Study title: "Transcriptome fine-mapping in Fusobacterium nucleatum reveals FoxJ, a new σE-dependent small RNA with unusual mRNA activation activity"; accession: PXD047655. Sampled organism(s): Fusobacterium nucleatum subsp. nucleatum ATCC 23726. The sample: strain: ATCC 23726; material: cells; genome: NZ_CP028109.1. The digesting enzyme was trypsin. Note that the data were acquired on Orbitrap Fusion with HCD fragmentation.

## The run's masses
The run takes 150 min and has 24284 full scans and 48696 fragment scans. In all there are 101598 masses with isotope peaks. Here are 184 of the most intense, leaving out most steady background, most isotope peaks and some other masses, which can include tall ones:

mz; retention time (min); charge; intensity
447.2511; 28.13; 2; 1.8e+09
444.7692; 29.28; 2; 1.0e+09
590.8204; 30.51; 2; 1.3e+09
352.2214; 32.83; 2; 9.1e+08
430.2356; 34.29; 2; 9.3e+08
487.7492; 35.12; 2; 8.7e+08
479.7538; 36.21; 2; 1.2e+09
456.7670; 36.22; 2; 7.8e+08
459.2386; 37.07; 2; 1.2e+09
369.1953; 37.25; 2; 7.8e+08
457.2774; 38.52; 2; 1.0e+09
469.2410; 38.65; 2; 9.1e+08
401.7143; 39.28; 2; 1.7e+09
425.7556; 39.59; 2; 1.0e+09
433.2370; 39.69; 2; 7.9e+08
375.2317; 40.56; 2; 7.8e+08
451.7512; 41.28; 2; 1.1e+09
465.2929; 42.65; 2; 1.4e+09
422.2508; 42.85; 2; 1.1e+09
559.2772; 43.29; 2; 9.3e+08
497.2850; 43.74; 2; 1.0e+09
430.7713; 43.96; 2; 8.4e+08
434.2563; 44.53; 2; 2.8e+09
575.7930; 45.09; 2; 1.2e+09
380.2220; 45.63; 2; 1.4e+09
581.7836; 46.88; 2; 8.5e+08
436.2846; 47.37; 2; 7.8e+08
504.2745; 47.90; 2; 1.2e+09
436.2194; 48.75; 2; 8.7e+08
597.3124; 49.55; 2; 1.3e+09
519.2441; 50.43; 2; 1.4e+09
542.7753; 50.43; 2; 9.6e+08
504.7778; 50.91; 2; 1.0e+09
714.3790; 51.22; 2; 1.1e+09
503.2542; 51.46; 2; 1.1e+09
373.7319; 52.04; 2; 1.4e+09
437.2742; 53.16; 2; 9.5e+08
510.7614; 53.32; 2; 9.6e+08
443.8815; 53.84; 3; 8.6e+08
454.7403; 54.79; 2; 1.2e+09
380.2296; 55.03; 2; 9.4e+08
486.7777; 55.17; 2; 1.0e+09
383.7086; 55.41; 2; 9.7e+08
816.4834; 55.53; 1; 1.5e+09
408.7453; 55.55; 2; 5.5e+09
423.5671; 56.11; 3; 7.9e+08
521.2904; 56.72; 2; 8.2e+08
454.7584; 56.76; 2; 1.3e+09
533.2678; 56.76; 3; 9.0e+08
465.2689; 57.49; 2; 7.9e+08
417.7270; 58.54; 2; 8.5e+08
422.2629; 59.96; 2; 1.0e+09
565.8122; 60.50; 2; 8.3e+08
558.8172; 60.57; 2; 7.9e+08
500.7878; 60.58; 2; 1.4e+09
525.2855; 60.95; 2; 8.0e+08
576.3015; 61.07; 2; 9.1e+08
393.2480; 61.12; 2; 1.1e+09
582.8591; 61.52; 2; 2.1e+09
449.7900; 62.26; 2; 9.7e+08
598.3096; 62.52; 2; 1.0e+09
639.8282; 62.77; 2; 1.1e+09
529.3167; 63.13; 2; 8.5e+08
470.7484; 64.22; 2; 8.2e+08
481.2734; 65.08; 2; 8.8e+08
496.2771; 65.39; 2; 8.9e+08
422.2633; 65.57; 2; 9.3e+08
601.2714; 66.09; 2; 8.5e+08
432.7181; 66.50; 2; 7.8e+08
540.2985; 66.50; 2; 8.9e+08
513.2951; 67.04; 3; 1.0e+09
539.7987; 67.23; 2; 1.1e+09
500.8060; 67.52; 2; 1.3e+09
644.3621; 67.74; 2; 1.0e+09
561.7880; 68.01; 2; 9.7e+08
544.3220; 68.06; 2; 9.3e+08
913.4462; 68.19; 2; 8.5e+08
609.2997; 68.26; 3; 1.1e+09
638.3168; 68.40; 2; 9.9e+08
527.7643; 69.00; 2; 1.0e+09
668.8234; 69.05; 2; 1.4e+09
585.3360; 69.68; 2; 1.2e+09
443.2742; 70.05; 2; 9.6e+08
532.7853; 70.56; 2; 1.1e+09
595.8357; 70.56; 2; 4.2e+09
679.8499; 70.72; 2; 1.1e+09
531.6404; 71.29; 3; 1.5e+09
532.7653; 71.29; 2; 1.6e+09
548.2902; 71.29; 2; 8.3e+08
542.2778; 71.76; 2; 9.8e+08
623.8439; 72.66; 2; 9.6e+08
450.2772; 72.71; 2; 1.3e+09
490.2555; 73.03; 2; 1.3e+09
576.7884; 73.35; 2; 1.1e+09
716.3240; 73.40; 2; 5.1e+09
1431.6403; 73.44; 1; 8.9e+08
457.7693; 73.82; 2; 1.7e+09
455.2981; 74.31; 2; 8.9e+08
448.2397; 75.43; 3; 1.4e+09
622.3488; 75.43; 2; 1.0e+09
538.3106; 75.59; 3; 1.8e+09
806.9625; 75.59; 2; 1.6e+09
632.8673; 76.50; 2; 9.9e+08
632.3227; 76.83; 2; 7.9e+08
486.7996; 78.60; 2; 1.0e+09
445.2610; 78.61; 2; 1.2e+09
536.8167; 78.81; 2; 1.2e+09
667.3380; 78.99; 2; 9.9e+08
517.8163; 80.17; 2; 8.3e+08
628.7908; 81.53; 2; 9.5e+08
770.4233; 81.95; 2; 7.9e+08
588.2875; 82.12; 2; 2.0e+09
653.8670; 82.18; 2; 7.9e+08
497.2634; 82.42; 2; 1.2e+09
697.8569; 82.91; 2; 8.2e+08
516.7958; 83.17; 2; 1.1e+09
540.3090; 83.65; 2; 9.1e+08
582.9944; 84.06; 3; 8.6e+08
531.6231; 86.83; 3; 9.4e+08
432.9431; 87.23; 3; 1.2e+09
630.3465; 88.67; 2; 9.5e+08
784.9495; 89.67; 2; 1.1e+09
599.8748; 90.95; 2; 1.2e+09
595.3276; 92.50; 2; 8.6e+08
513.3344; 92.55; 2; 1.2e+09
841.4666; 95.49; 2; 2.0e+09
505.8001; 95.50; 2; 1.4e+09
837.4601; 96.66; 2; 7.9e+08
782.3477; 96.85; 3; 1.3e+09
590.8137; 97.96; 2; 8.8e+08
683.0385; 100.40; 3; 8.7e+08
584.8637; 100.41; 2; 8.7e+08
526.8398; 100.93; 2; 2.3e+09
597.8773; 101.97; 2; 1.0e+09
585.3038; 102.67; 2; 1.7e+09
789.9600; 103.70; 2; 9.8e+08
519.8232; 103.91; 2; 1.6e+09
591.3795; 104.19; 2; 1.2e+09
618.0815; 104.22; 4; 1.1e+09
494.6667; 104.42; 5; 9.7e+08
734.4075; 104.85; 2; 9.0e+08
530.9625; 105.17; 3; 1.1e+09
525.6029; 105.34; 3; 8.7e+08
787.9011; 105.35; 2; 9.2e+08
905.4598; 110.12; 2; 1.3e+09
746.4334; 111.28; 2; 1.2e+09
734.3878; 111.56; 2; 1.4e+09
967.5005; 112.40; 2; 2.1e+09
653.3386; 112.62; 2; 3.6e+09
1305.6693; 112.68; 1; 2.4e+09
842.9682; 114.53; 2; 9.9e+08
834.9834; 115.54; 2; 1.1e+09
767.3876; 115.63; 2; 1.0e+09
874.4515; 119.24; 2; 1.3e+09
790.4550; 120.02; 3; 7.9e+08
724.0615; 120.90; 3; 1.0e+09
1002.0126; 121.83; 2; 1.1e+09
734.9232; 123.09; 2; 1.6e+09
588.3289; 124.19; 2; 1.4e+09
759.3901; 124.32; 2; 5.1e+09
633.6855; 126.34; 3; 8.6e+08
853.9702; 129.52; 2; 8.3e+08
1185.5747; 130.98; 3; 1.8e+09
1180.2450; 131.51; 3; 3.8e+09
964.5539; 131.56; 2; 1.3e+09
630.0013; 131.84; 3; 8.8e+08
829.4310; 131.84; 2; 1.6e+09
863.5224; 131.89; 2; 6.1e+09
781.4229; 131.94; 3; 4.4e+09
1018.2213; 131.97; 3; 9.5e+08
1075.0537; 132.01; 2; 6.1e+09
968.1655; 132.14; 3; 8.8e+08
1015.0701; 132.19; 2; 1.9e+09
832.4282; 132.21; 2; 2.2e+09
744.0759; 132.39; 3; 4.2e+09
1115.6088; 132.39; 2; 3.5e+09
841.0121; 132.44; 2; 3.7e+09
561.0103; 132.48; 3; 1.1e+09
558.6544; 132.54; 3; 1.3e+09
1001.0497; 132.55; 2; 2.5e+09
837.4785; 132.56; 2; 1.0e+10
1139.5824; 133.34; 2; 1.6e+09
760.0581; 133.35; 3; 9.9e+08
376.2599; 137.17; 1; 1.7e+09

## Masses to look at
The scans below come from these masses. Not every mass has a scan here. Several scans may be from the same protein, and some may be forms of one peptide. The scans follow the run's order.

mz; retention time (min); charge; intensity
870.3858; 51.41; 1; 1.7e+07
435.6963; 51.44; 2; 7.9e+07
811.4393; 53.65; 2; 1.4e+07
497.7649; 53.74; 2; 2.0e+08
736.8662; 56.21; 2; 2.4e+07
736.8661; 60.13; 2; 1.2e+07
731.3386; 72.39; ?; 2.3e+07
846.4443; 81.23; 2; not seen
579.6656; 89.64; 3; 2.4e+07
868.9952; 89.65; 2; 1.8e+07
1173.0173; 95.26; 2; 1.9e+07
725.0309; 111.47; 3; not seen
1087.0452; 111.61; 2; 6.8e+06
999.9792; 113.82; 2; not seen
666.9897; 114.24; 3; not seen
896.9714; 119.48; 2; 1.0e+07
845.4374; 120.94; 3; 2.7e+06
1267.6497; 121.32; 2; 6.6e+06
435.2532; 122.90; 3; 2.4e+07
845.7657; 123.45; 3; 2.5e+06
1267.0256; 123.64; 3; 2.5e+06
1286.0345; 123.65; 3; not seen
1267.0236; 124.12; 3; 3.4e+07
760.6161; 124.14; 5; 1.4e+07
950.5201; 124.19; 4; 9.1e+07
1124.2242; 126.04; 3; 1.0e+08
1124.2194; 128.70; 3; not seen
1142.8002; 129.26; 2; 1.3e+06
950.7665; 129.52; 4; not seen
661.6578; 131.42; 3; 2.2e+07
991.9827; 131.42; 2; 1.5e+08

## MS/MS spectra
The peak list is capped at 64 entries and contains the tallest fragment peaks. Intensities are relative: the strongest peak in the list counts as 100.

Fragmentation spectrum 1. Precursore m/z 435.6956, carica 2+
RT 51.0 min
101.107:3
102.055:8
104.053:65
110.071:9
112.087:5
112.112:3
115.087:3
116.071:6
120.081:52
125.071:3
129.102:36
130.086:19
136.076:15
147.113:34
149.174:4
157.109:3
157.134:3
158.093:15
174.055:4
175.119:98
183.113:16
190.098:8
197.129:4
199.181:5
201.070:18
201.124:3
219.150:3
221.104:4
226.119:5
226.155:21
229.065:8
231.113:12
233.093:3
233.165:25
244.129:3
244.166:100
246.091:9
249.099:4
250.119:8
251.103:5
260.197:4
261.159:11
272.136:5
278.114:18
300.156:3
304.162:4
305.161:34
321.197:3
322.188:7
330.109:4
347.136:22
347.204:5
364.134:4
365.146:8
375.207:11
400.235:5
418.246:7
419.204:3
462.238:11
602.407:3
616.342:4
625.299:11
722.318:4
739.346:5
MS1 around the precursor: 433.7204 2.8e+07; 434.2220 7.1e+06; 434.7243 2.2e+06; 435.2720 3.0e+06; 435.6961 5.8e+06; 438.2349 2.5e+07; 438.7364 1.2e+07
Interpretation: MNYSMPK (99%)
Fragment ions: y2 (244.166); immonium M (104.053); y1-H2O (129.102); y1 (147.113); internal-NYS-H2O (347.136); y2-H2O (226.155); y1-NH3 (130.086); immonium Y (136.076); y5 (625.299); y3 (375.207); y4 (462.238); b2 (246.091); internal-NYS (365.146); b2-NH3 (229.065); y6 (739.346); y6-NH3 (722.318); immonium K (101.107)

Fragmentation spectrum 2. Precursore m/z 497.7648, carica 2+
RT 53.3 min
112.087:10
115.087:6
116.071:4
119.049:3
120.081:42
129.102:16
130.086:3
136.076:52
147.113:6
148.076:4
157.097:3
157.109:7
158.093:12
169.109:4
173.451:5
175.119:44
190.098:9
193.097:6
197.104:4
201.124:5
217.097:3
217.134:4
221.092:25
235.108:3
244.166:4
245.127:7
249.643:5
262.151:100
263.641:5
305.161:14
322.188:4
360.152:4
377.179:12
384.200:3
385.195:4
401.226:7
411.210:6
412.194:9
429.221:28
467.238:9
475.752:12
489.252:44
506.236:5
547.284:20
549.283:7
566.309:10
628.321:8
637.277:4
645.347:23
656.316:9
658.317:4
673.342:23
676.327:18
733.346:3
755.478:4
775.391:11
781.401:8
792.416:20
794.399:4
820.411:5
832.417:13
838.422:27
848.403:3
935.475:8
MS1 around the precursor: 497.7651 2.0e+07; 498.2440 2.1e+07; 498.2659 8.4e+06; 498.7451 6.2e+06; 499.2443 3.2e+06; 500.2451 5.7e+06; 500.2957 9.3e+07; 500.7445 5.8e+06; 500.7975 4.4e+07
Interpretation: RGGGTPFFR (99%)
Fragment ions: precursor-NH3 2+ (489.252); y1 (175.119); immonium F (120.081); b5 (429.221); y8 (838.422); a7 (645.347); b7 (673.342); a8 (792.416); y2-NH3 (305.161); y1-NH3 (158.093); immonium R-NH3 (112.087); y4 (566.309); b7-NH3 (656.316); b5-NH3 (412.194); y7 (781.401); a5 (401.226); y4-NH3 (549.283); y1-H2O (157.109); b5-H2O (411.210); b8 (820.411); b6 2+ (263.641); b2-NH3 (197.104); y2 (322.188)

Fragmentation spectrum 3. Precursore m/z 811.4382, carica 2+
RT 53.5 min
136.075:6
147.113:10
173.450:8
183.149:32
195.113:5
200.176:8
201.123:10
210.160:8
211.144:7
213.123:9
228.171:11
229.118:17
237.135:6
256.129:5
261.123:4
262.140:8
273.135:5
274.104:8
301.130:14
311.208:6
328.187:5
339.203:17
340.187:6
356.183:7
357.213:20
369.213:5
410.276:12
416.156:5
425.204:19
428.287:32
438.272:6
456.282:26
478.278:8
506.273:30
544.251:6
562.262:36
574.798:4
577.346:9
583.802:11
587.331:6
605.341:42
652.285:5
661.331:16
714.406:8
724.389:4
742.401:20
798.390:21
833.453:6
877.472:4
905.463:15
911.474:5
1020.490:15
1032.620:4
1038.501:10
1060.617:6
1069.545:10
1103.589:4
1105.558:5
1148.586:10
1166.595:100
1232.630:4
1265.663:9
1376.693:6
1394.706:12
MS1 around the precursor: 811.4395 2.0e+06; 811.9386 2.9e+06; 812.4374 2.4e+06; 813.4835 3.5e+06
Interpretation: KVEVPGTIHVHYDK (99%)
Fragment ions: y10 (1166.595); internal-PGTIHV (605.341); y4 (562.262); a4 (428.287); internal-PGTIH (506.273); b4 (456.282); y6 (798.390); b3 (357.213); y3 (425.204); internal-VE (229.118); b3-H2O (339.203); y5 (661.331); internal-HY (301.130); y12 (1394.706); b2 (228.171); y10 2+ (583.802); y10-H2O (1148.586); internal-VE-CO (201.123); y9 (1069.545); y1 (147.113); y11 (1265.663); y2 (262.140); a2 (200.176); b2-H2O (210.160); b2-NH3 (211.144); internal-HV (237.135); b10 (1060.617); b3-NH3 (340.187); b4-H2O (438.272); y4-H2O (544.251); y12-H2O (1376.693); immonium Y (136.075); internal-HYD (416.156); internal-PGT (256.129); y7 (911.474); internal-PGTI (369.213); internal-HY-CO (273.135); internal-VEV (328.187); a10 (1032.620); y10-H2O 2+ (574.798)

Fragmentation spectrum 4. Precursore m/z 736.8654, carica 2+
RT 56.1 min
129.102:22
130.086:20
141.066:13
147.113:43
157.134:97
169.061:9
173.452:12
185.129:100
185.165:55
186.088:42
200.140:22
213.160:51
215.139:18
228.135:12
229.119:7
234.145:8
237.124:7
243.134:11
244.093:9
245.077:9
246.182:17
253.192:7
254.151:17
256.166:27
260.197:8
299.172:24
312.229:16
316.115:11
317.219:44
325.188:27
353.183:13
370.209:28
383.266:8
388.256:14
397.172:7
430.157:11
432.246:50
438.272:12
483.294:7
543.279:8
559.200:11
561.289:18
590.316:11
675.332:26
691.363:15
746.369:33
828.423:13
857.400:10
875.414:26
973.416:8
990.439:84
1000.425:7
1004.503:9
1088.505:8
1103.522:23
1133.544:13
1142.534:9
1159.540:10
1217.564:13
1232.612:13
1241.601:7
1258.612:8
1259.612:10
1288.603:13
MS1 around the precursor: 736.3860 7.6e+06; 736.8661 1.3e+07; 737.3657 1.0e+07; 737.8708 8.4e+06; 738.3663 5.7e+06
Interpretation: ALANIDEANEN(+0.98)AVK (99%)
Fragment ions: b2 (185.129); a2 (157.134); y9 (990.439); y4 (432.246); y3 (317.219); y1 (147.113); internal-AN (186.088); y7 (746.369); b4 (370.209); b3 (256.166); y8 (875.414); y6 (675.332); internal-LAN (299.172); y10 (1103.522); internal-NI-CO (200.140); y1-H2O (129.102); y1-NH3 (130.086); y5 (561.289); y2 (246.182); y11 (1217.564); b4-NH3 (353.183); y12 (1288.603); internal-NI (228.135); internal-DEAN (430.157); internal-DEA (316.115); y8-H2O (857.400); internal-NE (244.093); internal-DE (245.077); y9-NH3 (973.416); y5-H2O (543.279); internal-ID (229.119); b5 (483.294)

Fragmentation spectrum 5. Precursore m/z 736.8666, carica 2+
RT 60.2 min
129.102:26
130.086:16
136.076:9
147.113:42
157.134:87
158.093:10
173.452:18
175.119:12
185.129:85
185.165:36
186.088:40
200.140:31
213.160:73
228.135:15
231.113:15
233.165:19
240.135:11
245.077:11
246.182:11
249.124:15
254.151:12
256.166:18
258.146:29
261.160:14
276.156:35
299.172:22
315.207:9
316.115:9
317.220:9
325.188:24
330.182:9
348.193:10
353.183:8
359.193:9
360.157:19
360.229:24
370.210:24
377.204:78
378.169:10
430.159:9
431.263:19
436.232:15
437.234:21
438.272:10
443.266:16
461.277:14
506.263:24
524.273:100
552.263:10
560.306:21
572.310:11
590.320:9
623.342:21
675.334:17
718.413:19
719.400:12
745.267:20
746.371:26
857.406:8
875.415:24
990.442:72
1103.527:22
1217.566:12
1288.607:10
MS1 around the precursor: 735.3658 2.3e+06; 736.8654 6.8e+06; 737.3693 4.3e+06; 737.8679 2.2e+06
The same precursor as scan 4, but 4 min later. A modification may sit on another residue here, which would move the fragments between the two sites. Recurring here: scan 4's y3, y6, y7, y8, y9, y10, y11 and y12.
Interpretation: ALANIDEAN(+0.98)ENAVK (99%)
Fragment ions: a2 (157.134); b2 (185.129); y9 (990.442); y1 (147.113); y1-H2O (129.102); y7 (746.371); b4 (370.210); y8 (875.415); y10 (1103.527); internal-LAN (299.172); y5 (560.306); y4 (431.263); b3 (256.166); y6 (675.334); y1-NH3 (130.086); y11 (1217.566); y2 (246.182); y10 2+ (552.263); y12 (1288.607); y3 (317.220); internal-DEA (316.115); internal-AN(+0.98)EN (430.159); b4-NH3 (353.183); y8-H2O (857.406)

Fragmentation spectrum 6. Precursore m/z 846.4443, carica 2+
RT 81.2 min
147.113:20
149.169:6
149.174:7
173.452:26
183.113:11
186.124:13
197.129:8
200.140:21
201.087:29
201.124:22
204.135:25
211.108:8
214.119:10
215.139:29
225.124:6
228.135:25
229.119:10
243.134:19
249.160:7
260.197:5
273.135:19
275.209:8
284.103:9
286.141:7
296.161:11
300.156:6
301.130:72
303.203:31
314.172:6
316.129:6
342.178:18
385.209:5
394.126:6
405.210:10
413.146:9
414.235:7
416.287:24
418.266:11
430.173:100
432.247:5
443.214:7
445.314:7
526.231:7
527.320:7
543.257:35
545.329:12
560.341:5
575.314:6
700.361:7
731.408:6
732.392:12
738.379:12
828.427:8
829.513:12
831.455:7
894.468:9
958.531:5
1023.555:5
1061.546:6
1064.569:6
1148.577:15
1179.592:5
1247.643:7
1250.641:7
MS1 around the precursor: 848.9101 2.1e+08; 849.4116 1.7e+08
Interpretation: EVYNDEIGVIDGIKK (80%); or other (20%)
Fragment ions: a2 (201.124); y1 (147.113); y8 (829.513); y13 2+ (732.392); b2 (229.119); b2-H2O (211.108); y2 (275.209); y4 (445.314); y10-H2O 2+ (527.320); y5 (560.341)
Probably mixed in: EIAEVSTEVANESAIK (2+, m/z 845.43): b2 (243.134); y2 (260.197); b3 (314.172); y4 (418.266); b4 (443.214); y8 (831.455); y10 (1061.546); y11 (1148.577); y12 (1247.643)

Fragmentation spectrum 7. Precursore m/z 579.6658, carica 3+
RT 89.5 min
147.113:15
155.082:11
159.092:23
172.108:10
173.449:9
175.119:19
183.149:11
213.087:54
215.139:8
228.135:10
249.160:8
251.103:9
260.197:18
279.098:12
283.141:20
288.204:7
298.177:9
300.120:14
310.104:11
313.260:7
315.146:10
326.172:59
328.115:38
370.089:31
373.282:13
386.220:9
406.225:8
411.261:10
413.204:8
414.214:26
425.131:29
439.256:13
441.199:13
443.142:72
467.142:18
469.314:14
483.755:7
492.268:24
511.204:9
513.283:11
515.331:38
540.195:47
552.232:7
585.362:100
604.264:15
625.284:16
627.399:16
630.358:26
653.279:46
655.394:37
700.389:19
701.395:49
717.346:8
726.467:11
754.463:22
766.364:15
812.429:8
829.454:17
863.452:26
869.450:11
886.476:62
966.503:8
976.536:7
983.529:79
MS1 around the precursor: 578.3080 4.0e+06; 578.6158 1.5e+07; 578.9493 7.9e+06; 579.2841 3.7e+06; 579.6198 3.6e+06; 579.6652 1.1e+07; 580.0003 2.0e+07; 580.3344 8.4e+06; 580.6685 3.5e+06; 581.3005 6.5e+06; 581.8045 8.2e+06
Interpretation: KIVGAWVPGQADNLLR (99%)
Fragment ions: y9 (983.529); y8 (886.476); y6 (701.395); y4 (515.331); b6 (655.394); internal-VGAW (414.214); y5 (630.358); y9 2+ (492.268); immonium W (159.092); b7 (754.463); internal-PGQ (283.141); y1 (175.119); y7 (829.454); a6 (627.399); b5 (469.314); y8-NH3 (869.450); a7 (726.467); internal-GAW (315.146); internal-VGA (228.135); y7-NH3 (812.429); y7-H2O 2+ (406.225); y9-NH3 (966.503); y2 (288.204); y9-NH3 2+ (483.755); a3 (313.260)

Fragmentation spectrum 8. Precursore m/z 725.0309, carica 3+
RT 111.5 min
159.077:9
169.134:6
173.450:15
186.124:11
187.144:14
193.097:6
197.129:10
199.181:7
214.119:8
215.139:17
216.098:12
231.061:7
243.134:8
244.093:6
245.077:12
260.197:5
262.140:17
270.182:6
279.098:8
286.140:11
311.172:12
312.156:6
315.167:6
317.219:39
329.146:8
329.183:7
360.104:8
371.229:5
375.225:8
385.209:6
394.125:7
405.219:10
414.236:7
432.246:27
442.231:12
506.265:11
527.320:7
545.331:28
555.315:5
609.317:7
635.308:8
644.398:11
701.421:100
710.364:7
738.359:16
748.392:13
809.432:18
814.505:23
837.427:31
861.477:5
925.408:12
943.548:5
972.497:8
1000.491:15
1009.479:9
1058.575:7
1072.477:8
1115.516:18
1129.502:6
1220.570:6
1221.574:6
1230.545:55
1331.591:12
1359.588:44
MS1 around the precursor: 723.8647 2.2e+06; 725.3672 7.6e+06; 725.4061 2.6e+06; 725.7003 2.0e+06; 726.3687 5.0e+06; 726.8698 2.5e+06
Interpretation: TGFFREVYDDEIGVIDGIK (99%)
Fragment ions: y7 (701.421); b10 (1230.545); b11 (1359.588); y3 (317.219); b7 (837.427); y5 (545.331); y4 (432.246); y8 (814.505); b9 (1115.516); a7 (809.432); internal-EI-CO (215.139); b6 (738.359); b8 (1000.491); a11 (1331.591); internal-DE (245.077); y6 (644.398); internal-IDG (286.140); b2 (159.077); a8 (972.497); internal-DDE (360.104); internal-YD (279.098); internal-EI (243.134); y5-H2O (527.320); a6 (710.364); internal-YDD (394.125); b5 (609.317); internal-DD (231.061); y10 (1058.575); y4-H2O (414.236); internal-GVID (385.209); internal-IGV (270.182); y2 (260.197); y9 (943.548)

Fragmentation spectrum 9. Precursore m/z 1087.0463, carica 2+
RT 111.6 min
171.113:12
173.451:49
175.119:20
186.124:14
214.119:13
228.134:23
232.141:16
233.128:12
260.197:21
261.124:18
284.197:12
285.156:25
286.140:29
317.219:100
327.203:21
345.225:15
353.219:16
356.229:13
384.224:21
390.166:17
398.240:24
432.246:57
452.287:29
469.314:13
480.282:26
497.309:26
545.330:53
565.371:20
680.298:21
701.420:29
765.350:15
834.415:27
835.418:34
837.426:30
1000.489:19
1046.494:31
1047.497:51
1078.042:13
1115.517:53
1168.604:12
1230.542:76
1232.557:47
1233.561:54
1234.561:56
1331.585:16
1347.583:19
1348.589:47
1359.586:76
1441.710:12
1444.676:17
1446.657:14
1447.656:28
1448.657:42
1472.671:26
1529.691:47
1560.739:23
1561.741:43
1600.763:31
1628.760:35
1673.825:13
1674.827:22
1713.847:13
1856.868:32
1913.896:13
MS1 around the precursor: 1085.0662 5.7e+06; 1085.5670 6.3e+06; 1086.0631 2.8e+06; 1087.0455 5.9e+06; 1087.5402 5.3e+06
The same neutral mass as scan 8, in a different charge state and at about the same time. Shared peaks include scan 8's b9, b10, b11, y2, y3, y4, y5 and y7.
Interpretation: TGFFREVYDDEIGVIDGIK (99%)
Fragment ions: y3 (317.219); b11 (1359.586); b10 (1230.542); y4 (432.246); y5 (545.330); b9 (1115.517); b13 (1529.691); b14 (1628.760); b16 (1856.868); a14 (1600.763); b7 (837.426); y7 (701.420); internal-IDG (286.140); b12 (1472.671); b11 2+ (680.298); y2 (260.197); b8 (1000.489); a12 (1444.676); a11 (1331.585); b13 2+ (765.350); b17 (1913.896); precursor-H2O 2+ (1078.042)

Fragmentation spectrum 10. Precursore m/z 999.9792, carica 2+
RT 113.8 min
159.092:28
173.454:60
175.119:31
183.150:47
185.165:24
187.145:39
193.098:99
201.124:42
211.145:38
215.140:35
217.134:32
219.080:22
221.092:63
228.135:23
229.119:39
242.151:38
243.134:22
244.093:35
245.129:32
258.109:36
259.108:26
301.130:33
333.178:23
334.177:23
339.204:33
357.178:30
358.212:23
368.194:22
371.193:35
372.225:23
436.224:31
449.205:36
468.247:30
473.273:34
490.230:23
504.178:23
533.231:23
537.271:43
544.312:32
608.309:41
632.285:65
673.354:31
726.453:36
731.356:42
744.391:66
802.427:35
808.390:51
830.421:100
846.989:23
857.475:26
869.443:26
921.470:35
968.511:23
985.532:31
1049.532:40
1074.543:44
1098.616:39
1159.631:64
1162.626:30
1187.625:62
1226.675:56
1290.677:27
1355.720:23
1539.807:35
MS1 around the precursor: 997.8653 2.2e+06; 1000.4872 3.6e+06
Interpretation: GYIDMEGAIQIAEATM(+15.99)AAK (99%)
Fragment ions: a2 (193.098); y8-CH4SO (744.391); b2 (221.092); y13-CH4SO (1226.675); y8 (808.390); y5 (537.271); y2-NH3 (201.124); y6 (608.309); y10 (1049.532); y11-CH4SO (1098.616); internal-GAI (242.151); internal-EGA (258.109); b4 (449.205); y9 (921.470); internal-EGAI (371.193); y5-CH4SO (473.273); y6-CH4SO (544.312); y7-CH4SO (673.354); y4 (436.224); y10-CH4SO (985.532); y11 (1162.626); y13 (1290.677); y9-CH4SO (857.475); b3 (334.177); y4-CH4SO (372.225); y14-CH4SO (1355.720)

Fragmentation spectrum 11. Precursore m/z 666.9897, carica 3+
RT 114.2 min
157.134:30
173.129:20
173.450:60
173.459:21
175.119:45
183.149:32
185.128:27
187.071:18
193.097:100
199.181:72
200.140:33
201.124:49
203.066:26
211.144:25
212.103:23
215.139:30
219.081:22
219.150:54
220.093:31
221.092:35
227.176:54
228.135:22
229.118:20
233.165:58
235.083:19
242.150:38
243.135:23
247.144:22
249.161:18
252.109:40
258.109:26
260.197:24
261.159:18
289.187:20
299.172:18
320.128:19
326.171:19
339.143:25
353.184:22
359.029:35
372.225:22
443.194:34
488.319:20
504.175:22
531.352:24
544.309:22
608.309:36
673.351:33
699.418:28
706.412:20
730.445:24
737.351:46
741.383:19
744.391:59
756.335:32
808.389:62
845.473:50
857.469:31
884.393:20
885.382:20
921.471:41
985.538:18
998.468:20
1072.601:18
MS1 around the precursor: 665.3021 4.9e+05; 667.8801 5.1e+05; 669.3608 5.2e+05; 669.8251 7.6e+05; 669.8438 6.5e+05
The same neutral mass as scan 10, in a different charge state and at about the same time. Recurring here: scan 10's b2, y6, y8 and y9.
Interpretation: GYIDMEGAIQIAEATM(+15.99)AAK (90%)
Fragment ions: a2 (193.097); y8 (808.389); y8-CH4SO (744.391); y2-NH3 (201.124); y7 (737.351); y9 (921.471); y6 (608.309); b2 (221.092); y7-CH4SO (673.351); y2-H2O (200.140); y9-CH4SO (857.469); y4-CH4SO (372.225); y6-CH4SO (544.309); y3 (289.187); y10-CH4SO (985.538)

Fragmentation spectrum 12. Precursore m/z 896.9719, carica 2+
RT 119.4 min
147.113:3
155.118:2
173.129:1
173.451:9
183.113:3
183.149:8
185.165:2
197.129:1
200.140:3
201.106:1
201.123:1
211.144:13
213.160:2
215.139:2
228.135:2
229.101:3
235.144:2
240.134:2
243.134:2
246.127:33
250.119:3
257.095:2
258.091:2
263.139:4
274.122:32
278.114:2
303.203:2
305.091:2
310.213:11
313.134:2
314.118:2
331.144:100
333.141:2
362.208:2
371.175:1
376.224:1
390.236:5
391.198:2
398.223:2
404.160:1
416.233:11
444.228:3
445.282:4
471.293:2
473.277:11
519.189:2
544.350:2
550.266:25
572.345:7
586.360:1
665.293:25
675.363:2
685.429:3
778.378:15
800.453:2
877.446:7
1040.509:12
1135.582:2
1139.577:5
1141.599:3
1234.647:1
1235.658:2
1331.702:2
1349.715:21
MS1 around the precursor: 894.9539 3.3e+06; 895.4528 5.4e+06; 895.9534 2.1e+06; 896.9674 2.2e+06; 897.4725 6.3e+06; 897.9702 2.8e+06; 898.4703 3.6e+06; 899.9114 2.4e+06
Interpretation: C(+57.02)LGIPLVYVLN(+0.98)C(+57.02)SGVK (99%)
Fragment ions: b3 (331.144); a2 (246.127); b2 (274.122); y6 (665.293); y5 (550.266); y12 (1349.715); y7 (778.378); internal-IP (211.144); y9 (1040.509); internal-PLV (310.213); a4 (416.233); internal-PLVY (473.277); internal-IP-CO (183.149); y8 (877.446); internal-PLVYV (572.345); y4 (390.236); y10 (1139.577); internal-VY (263.139); y1 (147.113); b4 (444.228); internal-PLVYVL (685.429); b3-H2O (313.134); y12 2+ (675.363); internal-VYV (362.208); y3 (303.203); y11-H2O isotope (1235.658); y12-H2O (1331.702); internal-LV-CO (185.165); internal-LV (213.160); internal-VY-CO (235.144); internal-C(+57.02)SG (305.091); y11-H2O (1234.647); internal-C(+57.02)SGV (404.160); internal-LVY (376.224)

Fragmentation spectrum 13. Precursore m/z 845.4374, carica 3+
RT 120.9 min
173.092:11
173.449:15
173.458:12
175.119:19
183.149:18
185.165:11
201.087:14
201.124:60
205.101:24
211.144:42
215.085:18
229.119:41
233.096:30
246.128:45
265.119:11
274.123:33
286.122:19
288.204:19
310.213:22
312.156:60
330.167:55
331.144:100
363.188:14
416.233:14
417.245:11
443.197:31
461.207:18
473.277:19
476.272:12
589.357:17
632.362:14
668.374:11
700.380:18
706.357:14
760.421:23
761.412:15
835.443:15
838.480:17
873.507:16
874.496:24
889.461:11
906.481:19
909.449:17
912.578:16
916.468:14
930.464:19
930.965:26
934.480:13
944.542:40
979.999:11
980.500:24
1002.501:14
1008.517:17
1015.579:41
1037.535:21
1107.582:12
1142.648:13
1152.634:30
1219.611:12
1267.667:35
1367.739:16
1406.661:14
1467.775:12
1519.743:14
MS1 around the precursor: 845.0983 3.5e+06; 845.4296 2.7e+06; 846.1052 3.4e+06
Relative to scan 12, the neutral mass is about 741.36 Da heavier. The peaks in common include that scan's b2 and b3. Shifted by that mass: that scan's y6 to 1406.661 (y12 here), y7 to 1519.743 (y13 here).
Interpretation: C(+57.02)LGIPLVYVLNC(+57.02)SGVKLDEQEK (60%); or other (40%)
Fragment ions: b3 (331.144); a2 (246.128); b2 (274.123); y18-NH3 2+ (1037.535); y13 (1519.743); y12 (1406.661); y7 (889.461)

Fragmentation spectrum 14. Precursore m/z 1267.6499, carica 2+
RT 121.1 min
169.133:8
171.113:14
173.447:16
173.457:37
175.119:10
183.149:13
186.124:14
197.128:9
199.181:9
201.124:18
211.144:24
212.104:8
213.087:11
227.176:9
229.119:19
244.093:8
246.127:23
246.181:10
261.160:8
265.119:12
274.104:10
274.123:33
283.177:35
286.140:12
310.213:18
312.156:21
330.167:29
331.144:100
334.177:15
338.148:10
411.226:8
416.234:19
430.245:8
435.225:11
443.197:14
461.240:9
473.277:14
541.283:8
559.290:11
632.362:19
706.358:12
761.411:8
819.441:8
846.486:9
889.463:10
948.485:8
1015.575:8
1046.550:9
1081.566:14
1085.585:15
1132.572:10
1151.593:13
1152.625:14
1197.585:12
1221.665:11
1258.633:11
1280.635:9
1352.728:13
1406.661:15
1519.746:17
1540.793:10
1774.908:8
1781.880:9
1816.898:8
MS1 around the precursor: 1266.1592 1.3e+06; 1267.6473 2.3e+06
Relative to scan 12, the neutral mass is about 741.36 Da heavier. The peaks in common include that scan's b2 and b3. Moved by the same mass: that scan's y6 to 1406.661 (y12 here), y7 to 1519.746 (y13 here), y9 to 1781.880 (y15 here).
Interpretation: C(+57.02)LGIPLVYVLNC(+57.02)SGVKLDEQEK (90%)
Fragment ions: b3 (331.144); b2 (274.123); a2 (246.127); internal-PLV (310.213); y13 (1519.746); y12 (1406.661); internal-PLVY (473.277); y7 (889.463); y15 (1781.880); b5 (541.283); b9 (1015.575)
Probably mixed in: GLYTPGKFEFLENYLETGDLVK (2+, m/z 1267.15): b2 (171.113); y2 (246.181); b3 (334.177); b4 (435.225); y6 (632.362); y10 (1151.593); y11 (1280.635); y13 (1540.793); y15 (1816.898)

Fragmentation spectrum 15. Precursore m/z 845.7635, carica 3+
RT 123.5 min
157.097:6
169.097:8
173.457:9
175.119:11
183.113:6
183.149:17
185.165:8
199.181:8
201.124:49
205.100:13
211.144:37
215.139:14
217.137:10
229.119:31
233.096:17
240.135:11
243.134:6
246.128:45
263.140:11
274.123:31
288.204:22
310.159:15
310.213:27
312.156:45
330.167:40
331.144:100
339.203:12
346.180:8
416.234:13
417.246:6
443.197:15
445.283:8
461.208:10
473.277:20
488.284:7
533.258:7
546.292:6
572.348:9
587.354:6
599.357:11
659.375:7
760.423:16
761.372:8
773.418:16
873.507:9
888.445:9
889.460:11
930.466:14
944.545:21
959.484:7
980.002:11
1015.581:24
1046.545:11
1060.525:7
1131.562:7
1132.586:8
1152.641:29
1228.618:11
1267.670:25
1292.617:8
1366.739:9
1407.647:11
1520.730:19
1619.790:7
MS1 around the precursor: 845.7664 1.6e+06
Relative to scan 14, this peptide measures about 0.98 Da heavier. Recurring here: that scan's b2, b3 and y7. Shifted by that mass: scan 14's y12 to 1407.647, y13 to 1520.730.
Interpretation: C(+57.02)LGIPLVYVLN(+0.98)C(+57.02)SGVKLDEQEK (99%)
Fragment ions: b3 (331.144); a2 (246.128); b2 (274.123); internal-PLV (310.213); internal-PLVY (473.277); y13 (1520.730); y18 2+ (1046.545); y12 (1407.647); y7 (889.460); internal-PLVYV (572.348); y11 (1292.617); y6 (761.372); y10 (1132.586); y14 (1619.790); y4 (533.258)

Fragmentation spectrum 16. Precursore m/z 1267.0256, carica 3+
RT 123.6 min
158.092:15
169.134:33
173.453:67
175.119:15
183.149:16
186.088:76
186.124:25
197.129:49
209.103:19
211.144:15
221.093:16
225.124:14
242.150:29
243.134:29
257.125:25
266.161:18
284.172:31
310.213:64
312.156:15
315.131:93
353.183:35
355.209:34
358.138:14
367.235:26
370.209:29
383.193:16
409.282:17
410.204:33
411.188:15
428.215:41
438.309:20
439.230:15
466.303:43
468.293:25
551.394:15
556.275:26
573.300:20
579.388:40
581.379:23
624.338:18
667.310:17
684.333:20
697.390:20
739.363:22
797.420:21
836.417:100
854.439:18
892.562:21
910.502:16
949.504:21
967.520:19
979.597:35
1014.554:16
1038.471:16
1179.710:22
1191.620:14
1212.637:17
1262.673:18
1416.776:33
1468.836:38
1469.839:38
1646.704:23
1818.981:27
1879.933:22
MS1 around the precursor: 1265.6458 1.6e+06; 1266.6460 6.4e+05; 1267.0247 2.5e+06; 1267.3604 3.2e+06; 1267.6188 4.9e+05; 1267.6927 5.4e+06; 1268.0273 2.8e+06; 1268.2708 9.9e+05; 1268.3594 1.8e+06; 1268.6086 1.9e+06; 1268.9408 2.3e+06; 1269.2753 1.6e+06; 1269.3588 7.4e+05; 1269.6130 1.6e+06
Interpretation: NAELQQLGIPVIVGIYGTNPAGGGYHSISPTILIAHK (90%)
Fragment ions: b3 (315.131); b2 (186.088); internal-IPV (310.213); internal-PV (197.129); internal-PVIVG (466.303); b4 (428.215); internal-PVIVGI (579.388); y9 (979.597); y3 (355.209); y28 2+ (1416.776); b4-H2O (410.204); internal-PV-CO (169.134); y2 (284.172); internal-LQQ (370.209); internal-LQ (242.150); internal-EL (243.134); y18 (1818.981); b5 (556.275); internal-GIPV (367.235); internal-QQ (257.125); y4 (468.293); y5 (581.379); y11 (1179.710); b7 (797.420); y8 (892.562); b9-H2O (949.504); b6 (684.333); internal-AH (209.103); b9 (967.520); y2-H2O (266.161); b8 (854.439); b6-NH3 (667.310); y24 2+ (1212.637); internal-PVIV (409.282); internal-YG (221.093); internal-IP-CO (183.149); internal-IP (211.144); b4-NH3 (411.188); a2 (158.092); internal-EL-H2O (225.124)

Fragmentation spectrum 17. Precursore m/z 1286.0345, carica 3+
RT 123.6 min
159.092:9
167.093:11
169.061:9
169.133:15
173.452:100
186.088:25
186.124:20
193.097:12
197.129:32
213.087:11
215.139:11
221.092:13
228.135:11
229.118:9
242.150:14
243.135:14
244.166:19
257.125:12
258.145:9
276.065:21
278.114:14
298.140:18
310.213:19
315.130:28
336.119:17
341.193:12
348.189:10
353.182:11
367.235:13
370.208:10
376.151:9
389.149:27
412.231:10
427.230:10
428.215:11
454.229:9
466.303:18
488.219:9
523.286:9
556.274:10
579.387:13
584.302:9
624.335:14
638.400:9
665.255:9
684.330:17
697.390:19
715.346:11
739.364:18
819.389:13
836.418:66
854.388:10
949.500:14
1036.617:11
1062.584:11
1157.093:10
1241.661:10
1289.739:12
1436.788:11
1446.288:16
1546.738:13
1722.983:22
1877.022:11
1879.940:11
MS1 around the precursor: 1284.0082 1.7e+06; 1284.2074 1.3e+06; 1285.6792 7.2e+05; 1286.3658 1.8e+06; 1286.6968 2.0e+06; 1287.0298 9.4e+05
Interpretation: NAELQQLGIPVIVGIYGTNPAGGGYHSISPTILIAH(+57.02)K (40%); or other (60%)
Fragment ions: b3 (315.130); b2 (186.088); internal-IPV (310.213); internal-PVIVG (466.303); b6 (684.330); internal-GGY (278.114); internal-PVIVGI (579.387); internal-GIPV (367.235); y2 (341.193); y9 (1036.617); b4 (428.215); y3 (412.231); internal-LQQ (370.208); internal-QQLG (427.230); b5 (556.274); y5 (638.400); b2-NH3 (169.061)

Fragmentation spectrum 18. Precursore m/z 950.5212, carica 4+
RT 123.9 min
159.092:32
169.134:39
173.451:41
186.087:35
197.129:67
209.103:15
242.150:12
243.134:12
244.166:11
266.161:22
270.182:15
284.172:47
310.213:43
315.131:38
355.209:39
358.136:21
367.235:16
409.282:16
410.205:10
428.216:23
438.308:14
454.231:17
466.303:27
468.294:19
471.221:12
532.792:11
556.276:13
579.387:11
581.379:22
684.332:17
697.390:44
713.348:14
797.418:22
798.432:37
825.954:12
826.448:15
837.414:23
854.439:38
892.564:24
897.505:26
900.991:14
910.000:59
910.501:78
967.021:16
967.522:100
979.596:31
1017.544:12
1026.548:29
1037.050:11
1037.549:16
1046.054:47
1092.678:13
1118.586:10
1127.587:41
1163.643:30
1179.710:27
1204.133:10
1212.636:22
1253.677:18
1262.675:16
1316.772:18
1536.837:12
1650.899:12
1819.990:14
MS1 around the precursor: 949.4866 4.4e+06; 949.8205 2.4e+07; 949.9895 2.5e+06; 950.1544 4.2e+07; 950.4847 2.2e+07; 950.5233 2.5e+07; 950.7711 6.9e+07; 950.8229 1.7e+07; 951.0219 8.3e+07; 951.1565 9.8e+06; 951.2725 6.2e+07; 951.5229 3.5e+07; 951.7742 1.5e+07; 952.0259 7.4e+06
The same neutral mass as scan 16, in a different charge state and at about the same time. Shared peaks include scan 16's y2, y3, y4, y5, y8, y9, y11 and y24 2+.
Interpretation: NAELQQLGIPVIVGIYGTNPAGGGYHSISPTILIAHK (99%)
Fragment ions: b9 (967.522); y18 2+ isotope (910.501); internal-PV (197.129); y18 2+ (910.000); y2 (284.172); y21 2+ (1046.054); internal-IPV (310.213); y22 2+ (1127.587); y3 (355.209); internal-PV-CO (169.134); b3 (315.131); b8 (854.439); b2 (186.087); y9 (979.596); b11 (1163.643); y11 (1179.710); internal-PVIVG (466.303); y8 (892.564); b4 (428.216); b8-NH3 (837.414); y24 2+ (1212.636); b7 (797.418); y5 (581.379); y2-H2O (266.161); y4 (468.294); y12 (1316.772); b6 (684.332); y21-NH3 2+ (1037.549); internal-GIPV (367.235); y19 2+ (967.021); internal-PVIV (409.282); internal-AH (209.103); a8 (826.448); internal-IVG (270.182); y18-H2O 2+ (900.991); b5 (556.276); y10 (1092.678); internal-LQ (242.150); y16 (1650.899); internal-EL (243.134); y20 2+ (1017.544); y16 2+ (825.954); y21-H2O 2+ (1037.050); internal-PVIVGI (579.387); y22-H2O 2+ (1118.586); b4-H2O (410.205); y24-NH3 2+ (1204.133)
Probably mixed in: GANDIIEIEVDPAWANLEVTPLNEPK (3+, m/z 949.82): y2 (244.166); b4 (358.136); b5 (471.221); y6 (697.390); b7 (713.348); y7 (798.432); y8 (897.505); y9 (1026.548); y11 (1253.677)

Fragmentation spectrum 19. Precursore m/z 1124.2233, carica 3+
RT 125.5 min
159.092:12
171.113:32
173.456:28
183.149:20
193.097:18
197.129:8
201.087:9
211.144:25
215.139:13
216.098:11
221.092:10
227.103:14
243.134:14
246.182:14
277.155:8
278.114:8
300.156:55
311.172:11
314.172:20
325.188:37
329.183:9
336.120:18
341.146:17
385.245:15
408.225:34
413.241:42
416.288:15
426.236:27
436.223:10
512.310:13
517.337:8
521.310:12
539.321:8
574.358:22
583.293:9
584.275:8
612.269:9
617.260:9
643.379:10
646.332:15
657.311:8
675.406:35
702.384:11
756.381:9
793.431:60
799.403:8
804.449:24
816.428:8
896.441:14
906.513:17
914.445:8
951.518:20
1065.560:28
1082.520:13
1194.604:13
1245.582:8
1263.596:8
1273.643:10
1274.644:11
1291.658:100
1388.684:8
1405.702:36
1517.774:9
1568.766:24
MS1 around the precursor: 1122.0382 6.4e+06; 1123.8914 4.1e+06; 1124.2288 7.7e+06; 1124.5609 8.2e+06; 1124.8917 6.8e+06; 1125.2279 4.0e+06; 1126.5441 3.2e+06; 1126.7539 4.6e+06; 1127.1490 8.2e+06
Interpretation: VAELVDEGTWYPLNTLYNPENFETGTGIVK isolated at M+1 (90%)
Fragment ions: y12 (1291.658); b3 (300.156); b4 (413.241); internal-PLN (325.188); y13 (1405.702); y7 (675.406); b2 (171.113); y10 (1065.560); internal-PLNT (426.236); internal-PL (211.144); y14 (1568.766); y8 (804.449); y6 (574.358); internal-AEL (314.172); internal-PL-CO (183.149); y9 (951.518); internal-NPE (341.146); a4 (385.245); y4 (416.288); y12 2+ (646.332); internal-PE (227.103); internal-EL (243.134); b9-H2O (896.441); y2 (246.182); internal-TL (215.139); y11 (1194.604); b5 (512.310); b10-H2O (1082.520); immonium W (159.092); internal-PLNTLY (702.384); internal-LNT-H2O (311.172); internal-NT (216.098); y12-H2O isotope (1274.644); y12-H2O (1273.643); internal-LNT (329.183); b7 (756.381); internal-PENFE (617.260); internal-AE (201.087); b11-H2O (1245.582); y13-NH3 (1388.684); internal-YN (278.114); internal-LY (277.155); internal-TL-H2O (197.129); b9 (914.445); b11 (1263.596); internal-PLNTL (539.321); y5 (517.337)

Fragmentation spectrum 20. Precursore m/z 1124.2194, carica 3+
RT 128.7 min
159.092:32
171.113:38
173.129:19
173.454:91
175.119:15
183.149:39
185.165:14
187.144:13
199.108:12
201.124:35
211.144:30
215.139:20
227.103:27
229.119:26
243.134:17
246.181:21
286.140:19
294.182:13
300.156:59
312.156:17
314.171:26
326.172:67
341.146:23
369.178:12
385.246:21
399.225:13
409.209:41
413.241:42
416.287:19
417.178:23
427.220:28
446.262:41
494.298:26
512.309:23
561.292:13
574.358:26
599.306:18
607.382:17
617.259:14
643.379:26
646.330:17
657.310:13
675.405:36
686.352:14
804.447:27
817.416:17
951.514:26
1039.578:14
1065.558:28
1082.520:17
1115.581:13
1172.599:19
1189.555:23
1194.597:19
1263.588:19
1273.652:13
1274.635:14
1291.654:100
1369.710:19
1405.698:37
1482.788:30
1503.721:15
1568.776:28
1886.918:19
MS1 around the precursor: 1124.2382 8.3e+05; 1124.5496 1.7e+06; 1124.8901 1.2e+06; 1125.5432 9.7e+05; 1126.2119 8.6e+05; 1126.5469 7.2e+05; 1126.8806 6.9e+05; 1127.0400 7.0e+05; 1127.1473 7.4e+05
Interpretation: VAELVDEGTWYPLNTLYNPENFETGTGIVK isolated at M+1 (90%)
Fragment ions: y12 (1291.654); b3 (300.156); b4 (413.241); internal-PL-CO (183.149); b2 (171.113); y13 (1405.698); y7 (675.405); immonium W (159.092); internal-PL (211.144); y10 (1065.558); internal-PE (227.103); y8 (804.447); b5-H2O (494.298); y6 (574.358); internal-AEL (314.171); y9 (951.514); b5 (512.309); internal-NPE (341.146); y2 (246.181); a4 (385.246); internal-TL (215.139); b11 (1263.588); y11 (1194.597); y4 (416.287); b10-H2O (1082.520); y12 2+ (646.330); internal-EL (243.134); internal-PENFE (617.259); y12-NH3 (1274.635); internal-TL-CO (187.144); y12-H2O (1273.652); internal-PE-CO (199.108)

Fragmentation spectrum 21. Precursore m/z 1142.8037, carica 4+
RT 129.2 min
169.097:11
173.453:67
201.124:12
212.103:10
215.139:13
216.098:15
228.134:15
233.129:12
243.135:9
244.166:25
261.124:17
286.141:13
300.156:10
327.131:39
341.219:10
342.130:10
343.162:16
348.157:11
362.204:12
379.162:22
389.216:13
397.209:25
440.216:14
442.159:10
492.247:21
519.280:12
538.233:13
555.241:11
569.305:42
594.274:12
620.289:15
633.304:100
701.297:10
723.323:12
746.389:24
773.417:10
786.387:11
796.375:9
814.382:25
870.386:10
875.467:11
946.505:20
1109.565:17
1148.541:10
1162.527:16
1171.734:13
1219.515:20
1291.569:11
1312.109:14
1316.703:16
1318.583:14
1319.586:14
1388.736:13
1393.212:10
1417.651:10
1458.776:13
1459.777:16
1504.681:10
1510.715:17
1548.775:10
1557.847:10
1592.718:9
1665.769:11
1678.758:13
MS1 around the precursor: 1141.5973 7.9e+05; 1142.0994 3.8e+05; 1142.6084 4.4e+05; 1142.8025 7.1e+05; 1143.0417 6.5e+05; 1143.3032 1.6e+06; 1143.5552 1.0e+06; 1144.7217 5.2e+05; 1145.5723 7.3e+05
Interpretation: KYMDYLPAYDLEFFRVDEPTEPALDPNDLYSIIPM(+15.99)NQK isolated at M+1 (90%)
Fragment ions: y5 (633.304); y5-CH4SO (569.305); internal-DPN (327.131); internal-PALD (397.209); b6 (814.382); y6 (746.389); y8 (946.505); y9 (1109.565); internal-NDL (343.162); internal-LDPN (440.216); b21 2+ (1312.109); b4 (538.233); y3 (389.216); a6 (786.387); internal-DPND (442.159); y13 (1548.775); internal-DEP (342.130); b18 2+ (1148.541); internal-ALD (300.156); b5 (701.297); b6-H2O (796.375)

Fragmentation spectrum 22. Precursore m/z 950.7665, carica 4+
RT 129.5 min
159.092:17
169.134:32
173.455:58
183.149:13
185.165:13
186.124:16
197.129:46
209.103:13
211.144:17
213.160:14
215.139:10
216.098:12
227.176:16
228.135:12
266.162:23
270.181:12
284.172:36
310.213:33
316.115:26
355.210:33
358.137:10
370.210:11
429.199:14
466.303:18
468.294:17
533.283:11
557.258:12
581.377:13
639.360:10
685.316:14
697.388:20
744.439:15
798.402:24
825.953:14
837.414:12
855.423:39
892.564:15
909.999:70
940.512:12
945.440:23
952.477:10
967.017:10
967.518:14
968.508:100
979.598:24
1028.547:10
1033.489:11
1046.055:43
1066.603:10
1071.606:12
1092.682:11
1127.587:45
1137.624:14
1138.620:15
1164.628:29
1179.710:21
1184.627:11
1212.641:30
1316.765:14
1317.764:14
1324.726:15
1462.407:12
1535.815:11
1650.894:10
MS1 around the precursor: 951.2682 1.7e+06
Against scan 18, the neutral mass is about 0.98 Da heavier. Recurring here: scan 18's y12, y16, y16 2+, y18 2+, y19 2+, y21 2+, y22 2+ and y24 2+. Moved by the same mass: scan 18's b3 to 316.115, b4 to 429.199, b5 to 557.258, b6 to 685.316, b7 to 798.402.
Interpretation: N(+0.98)AELQQLGIPVIVGIYGTNPAGGGYHSISPTILIAHK (95%)
Fragment ions: b9 (968.508); y18 2+ (909.999); internal-PV (197.129); y22 2+ (1127.587); y21 2+ (1046.055); b8 (855.423); y2 (284.172); internal-IPV (310.213); y3 (355.210); internal-PV-CO (169.134); y24 2+ (1212.641); b11 (1164.628); b3 (316.115); b7 (798.402); y9 (979.598); y2-H2O (266.162); y11 (1179.710); internal-PVIVG (466.303); y4 (468.294); internal-IP (211.144); internal-IL (227.176); y8 (892.564); b6 (685.316); y12 isotope (1317.764); y16 2+ (825.953); y19 2+ isotope (967.518); internal-VI (213.160); y12 (1316.765); b4 (429.199); internal-AH (209.103); internal-IP-CO (183.149); y5 (581.377); internal-VI-CO (185.165); internal-TN (216.098); b5 (557.258); a9 (940.512); b8-H2O (837.414); internal-IVG (270.181); internal-LQQ (370.210); y10 (1092.682); y16 (1650.894); internal-TI (215.139); y19 2+ (967.017)

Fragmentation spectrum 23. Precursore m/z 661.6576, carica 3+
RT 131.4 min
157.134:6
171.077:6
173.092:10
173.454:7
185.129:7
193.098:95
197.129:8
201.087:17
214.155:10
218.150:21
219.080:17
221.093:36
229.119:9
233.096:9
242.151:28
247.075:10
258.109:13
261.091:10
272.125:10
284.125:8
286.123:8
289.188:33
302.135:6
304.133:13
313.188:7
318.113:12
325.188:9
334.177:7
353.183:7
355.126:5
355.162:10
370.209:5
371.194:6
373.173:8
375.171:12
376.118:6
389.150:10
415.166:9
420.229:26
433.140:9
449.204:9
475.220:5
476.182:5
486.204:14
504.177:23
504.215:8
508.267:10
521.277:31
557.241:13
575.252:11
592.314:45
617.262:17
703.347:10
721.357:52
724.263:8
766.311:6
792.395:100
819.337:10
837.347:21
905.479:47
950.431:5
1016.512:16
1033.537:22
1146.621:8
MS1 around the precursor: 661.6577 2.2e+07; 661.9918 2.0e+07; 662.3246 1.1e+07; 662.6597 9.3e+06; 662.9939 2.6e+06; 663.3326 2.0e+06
Relative to scan 10, this peptide measures about 15.99 Da lighter. Shared peaks include scan 10's b2, b3 and b4. Shifted by that mass: that scan's y4 to 420.229, y5 to 521.277, y6 to 592.314, y8 to 792.395, y9 to 905.479.
Interpretation: GYIDMEGAIQIAEATMAAK (99%)
Fragment ions: y8 (792.395); a2 (193.098); y7 (721.357); y9 (905.479); y6 (592.314); b2 (221.093); y3 (289.188); y5 (521.277); internal-IQ (242.151); y4 (420.229); y10 (1033.537); y2 (218.150); b8 (837.347); internal-AE (201.087); internal-DM-CO (219.080); y10-NH3 (1016.512); internal-EGA (258.109); internal-ATM (304.133); internal-ATMA (375.171); internal-MEG (318.113); y10-H2O 2+ (508.267); internal-ME (261.091); internal-AEA (272.125); internal-DM (247.075); internal-MEGA (389.150); internal-IQ-CO (214.155); b8-H2O (819.337); y7-H2O (703.347); internal-AT (173.092); b4 (449.204); internal-TM (233.096); internal-DMEG (433.140); internal-ID (229.119); internal-ATM-H2O (286.123); internal-EAT-H2O (284.125); internal-AEAT (373.173); y11 (1146.621); internal-AIQ (313.188); internal-AI (185.129); b3 (334.177); internal-DME (376.118); internal-EAT (302.135); internal-AI-CO (157.134); b7 (766.311); internal-EGAI (371.194); internal-GAIQ (370.209); b9 (950.431)

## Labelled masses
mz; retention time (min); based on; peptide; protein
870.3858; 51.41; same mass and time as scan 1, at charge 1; MNYSMPK; gcdA
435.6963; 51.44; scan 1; MNYSMPK; gcdA
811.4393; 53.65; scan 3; KVEVPGTIHVHYDK; gcdA
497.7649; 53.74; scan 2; RGGGTPFFR; gcdA
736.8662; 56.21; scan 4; ALANIDEANEN(+0.98)AVK; gcdA
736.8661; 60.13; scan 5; ALANIDEAN(+0.98)ENAVK; gcdA
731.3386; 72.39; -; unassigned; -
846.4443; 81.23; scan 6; EVYNDEIGVIDGIKK (uncertain); a variant or close relative of gcdA, if the peptide is right
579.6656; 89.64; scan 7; KIVGAWVPGQADNLLR; gcdA
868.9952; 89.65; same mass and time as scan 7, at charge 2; KIVGAWVPGQADNLLR; gcdA
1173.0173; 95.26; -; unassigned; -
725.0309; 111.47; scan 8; TGFFREVYDDEIGVIDGIK; gcdA
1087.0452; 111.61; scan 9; TGFFREVYDDEIGVIDGIK; gcdA
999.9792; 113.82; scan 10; GYIDMEGAIQIAEATM(+15.99)AAK; gcdA
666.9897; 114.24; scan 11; GYIDMEGAIQIAEATM(+15.99)AAK; gcdA
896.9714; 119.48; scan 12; C(+57.02)LGIPLVYVLN(+0.98)C(+57.02)SGVK; gcdA
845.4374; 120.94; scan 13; C(+57.02)LGIPLVYVLNC(+57.02)SGVKLDEQEK (uncertain); gcdA, if the peptide is right
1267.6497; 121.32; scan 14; C(+57.02)LGIPLVYVLNC(+57.02)SGVKLDEQEK; gcdA
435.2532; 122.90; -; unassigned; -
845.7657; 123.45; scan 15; C(+57.02)LGIPLVYVLN(+0.98)C(+57.02)SGVKLDEQEK; gcdA
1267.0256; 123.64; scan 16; NAELQQLGIPVIVGIYGTNPAGGGYHSISPTILIAHK; gcdA
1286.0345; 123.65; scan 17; NAELQQLGIPVIVGIYGTNPAGGGYHSISPTILIAH(+57.02)K (only a guess); gcdA, if the peptide is right
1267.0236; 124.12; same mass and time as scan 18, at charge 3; NAELQQLGIPVIVGIYGTNPAGGGYHSISPTILIAHK; gcdA
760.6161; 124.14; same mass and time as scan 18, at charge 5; NAELQQLGIPVIVGIYGTNPAGGGYHSISPTILIAHK; gcdA
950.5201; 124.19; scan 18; NAELQQLGIPVIVGIYGTNPAGGGYHSISPTILIAHK; gcdA
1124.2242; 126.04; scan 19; VAELVDEGTWYPLNTLYNPENFETGTGIVK isolated at M+1; gcdA
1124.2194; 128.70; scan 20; VAELVDEGTWYPLNTLYNPENFETGTGIVK isolated at M+1; gcdA
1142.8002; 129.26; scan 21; KYMDYLPAYDLEFFRVDEPTEPALDPNDLYSIIPM(+15.99)NQK isolated at M+1; gcdA
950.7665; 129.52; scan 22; N(+0.98)AELQQLGIPVIVGIYGTNPAGGGYHSISPTILIAHK; gcdA
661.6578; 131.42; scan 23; GYIDMEGAIQIAEATMAAK; gcdA
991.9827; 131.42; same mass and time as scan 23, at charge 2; GYIDMEGAIQIAEATMAAK; gcdA

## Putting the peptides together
- Scans 1, 2, 3, 4, 5, 7, 8, 9, 10, 11, 12, 14, 15, 16, 18, 19, 20, 21, 22 and 23: 12 peptides of Glutaconyl-CoA decarboxylase subunit alpha (gcdA, D5RC23). These scans cover residues 1-7, 18-31, 66-95, 114-129, 136-157, 163-208 and 227-316 of its 584 residues. Scans 6, 13 and 17 may belong here too.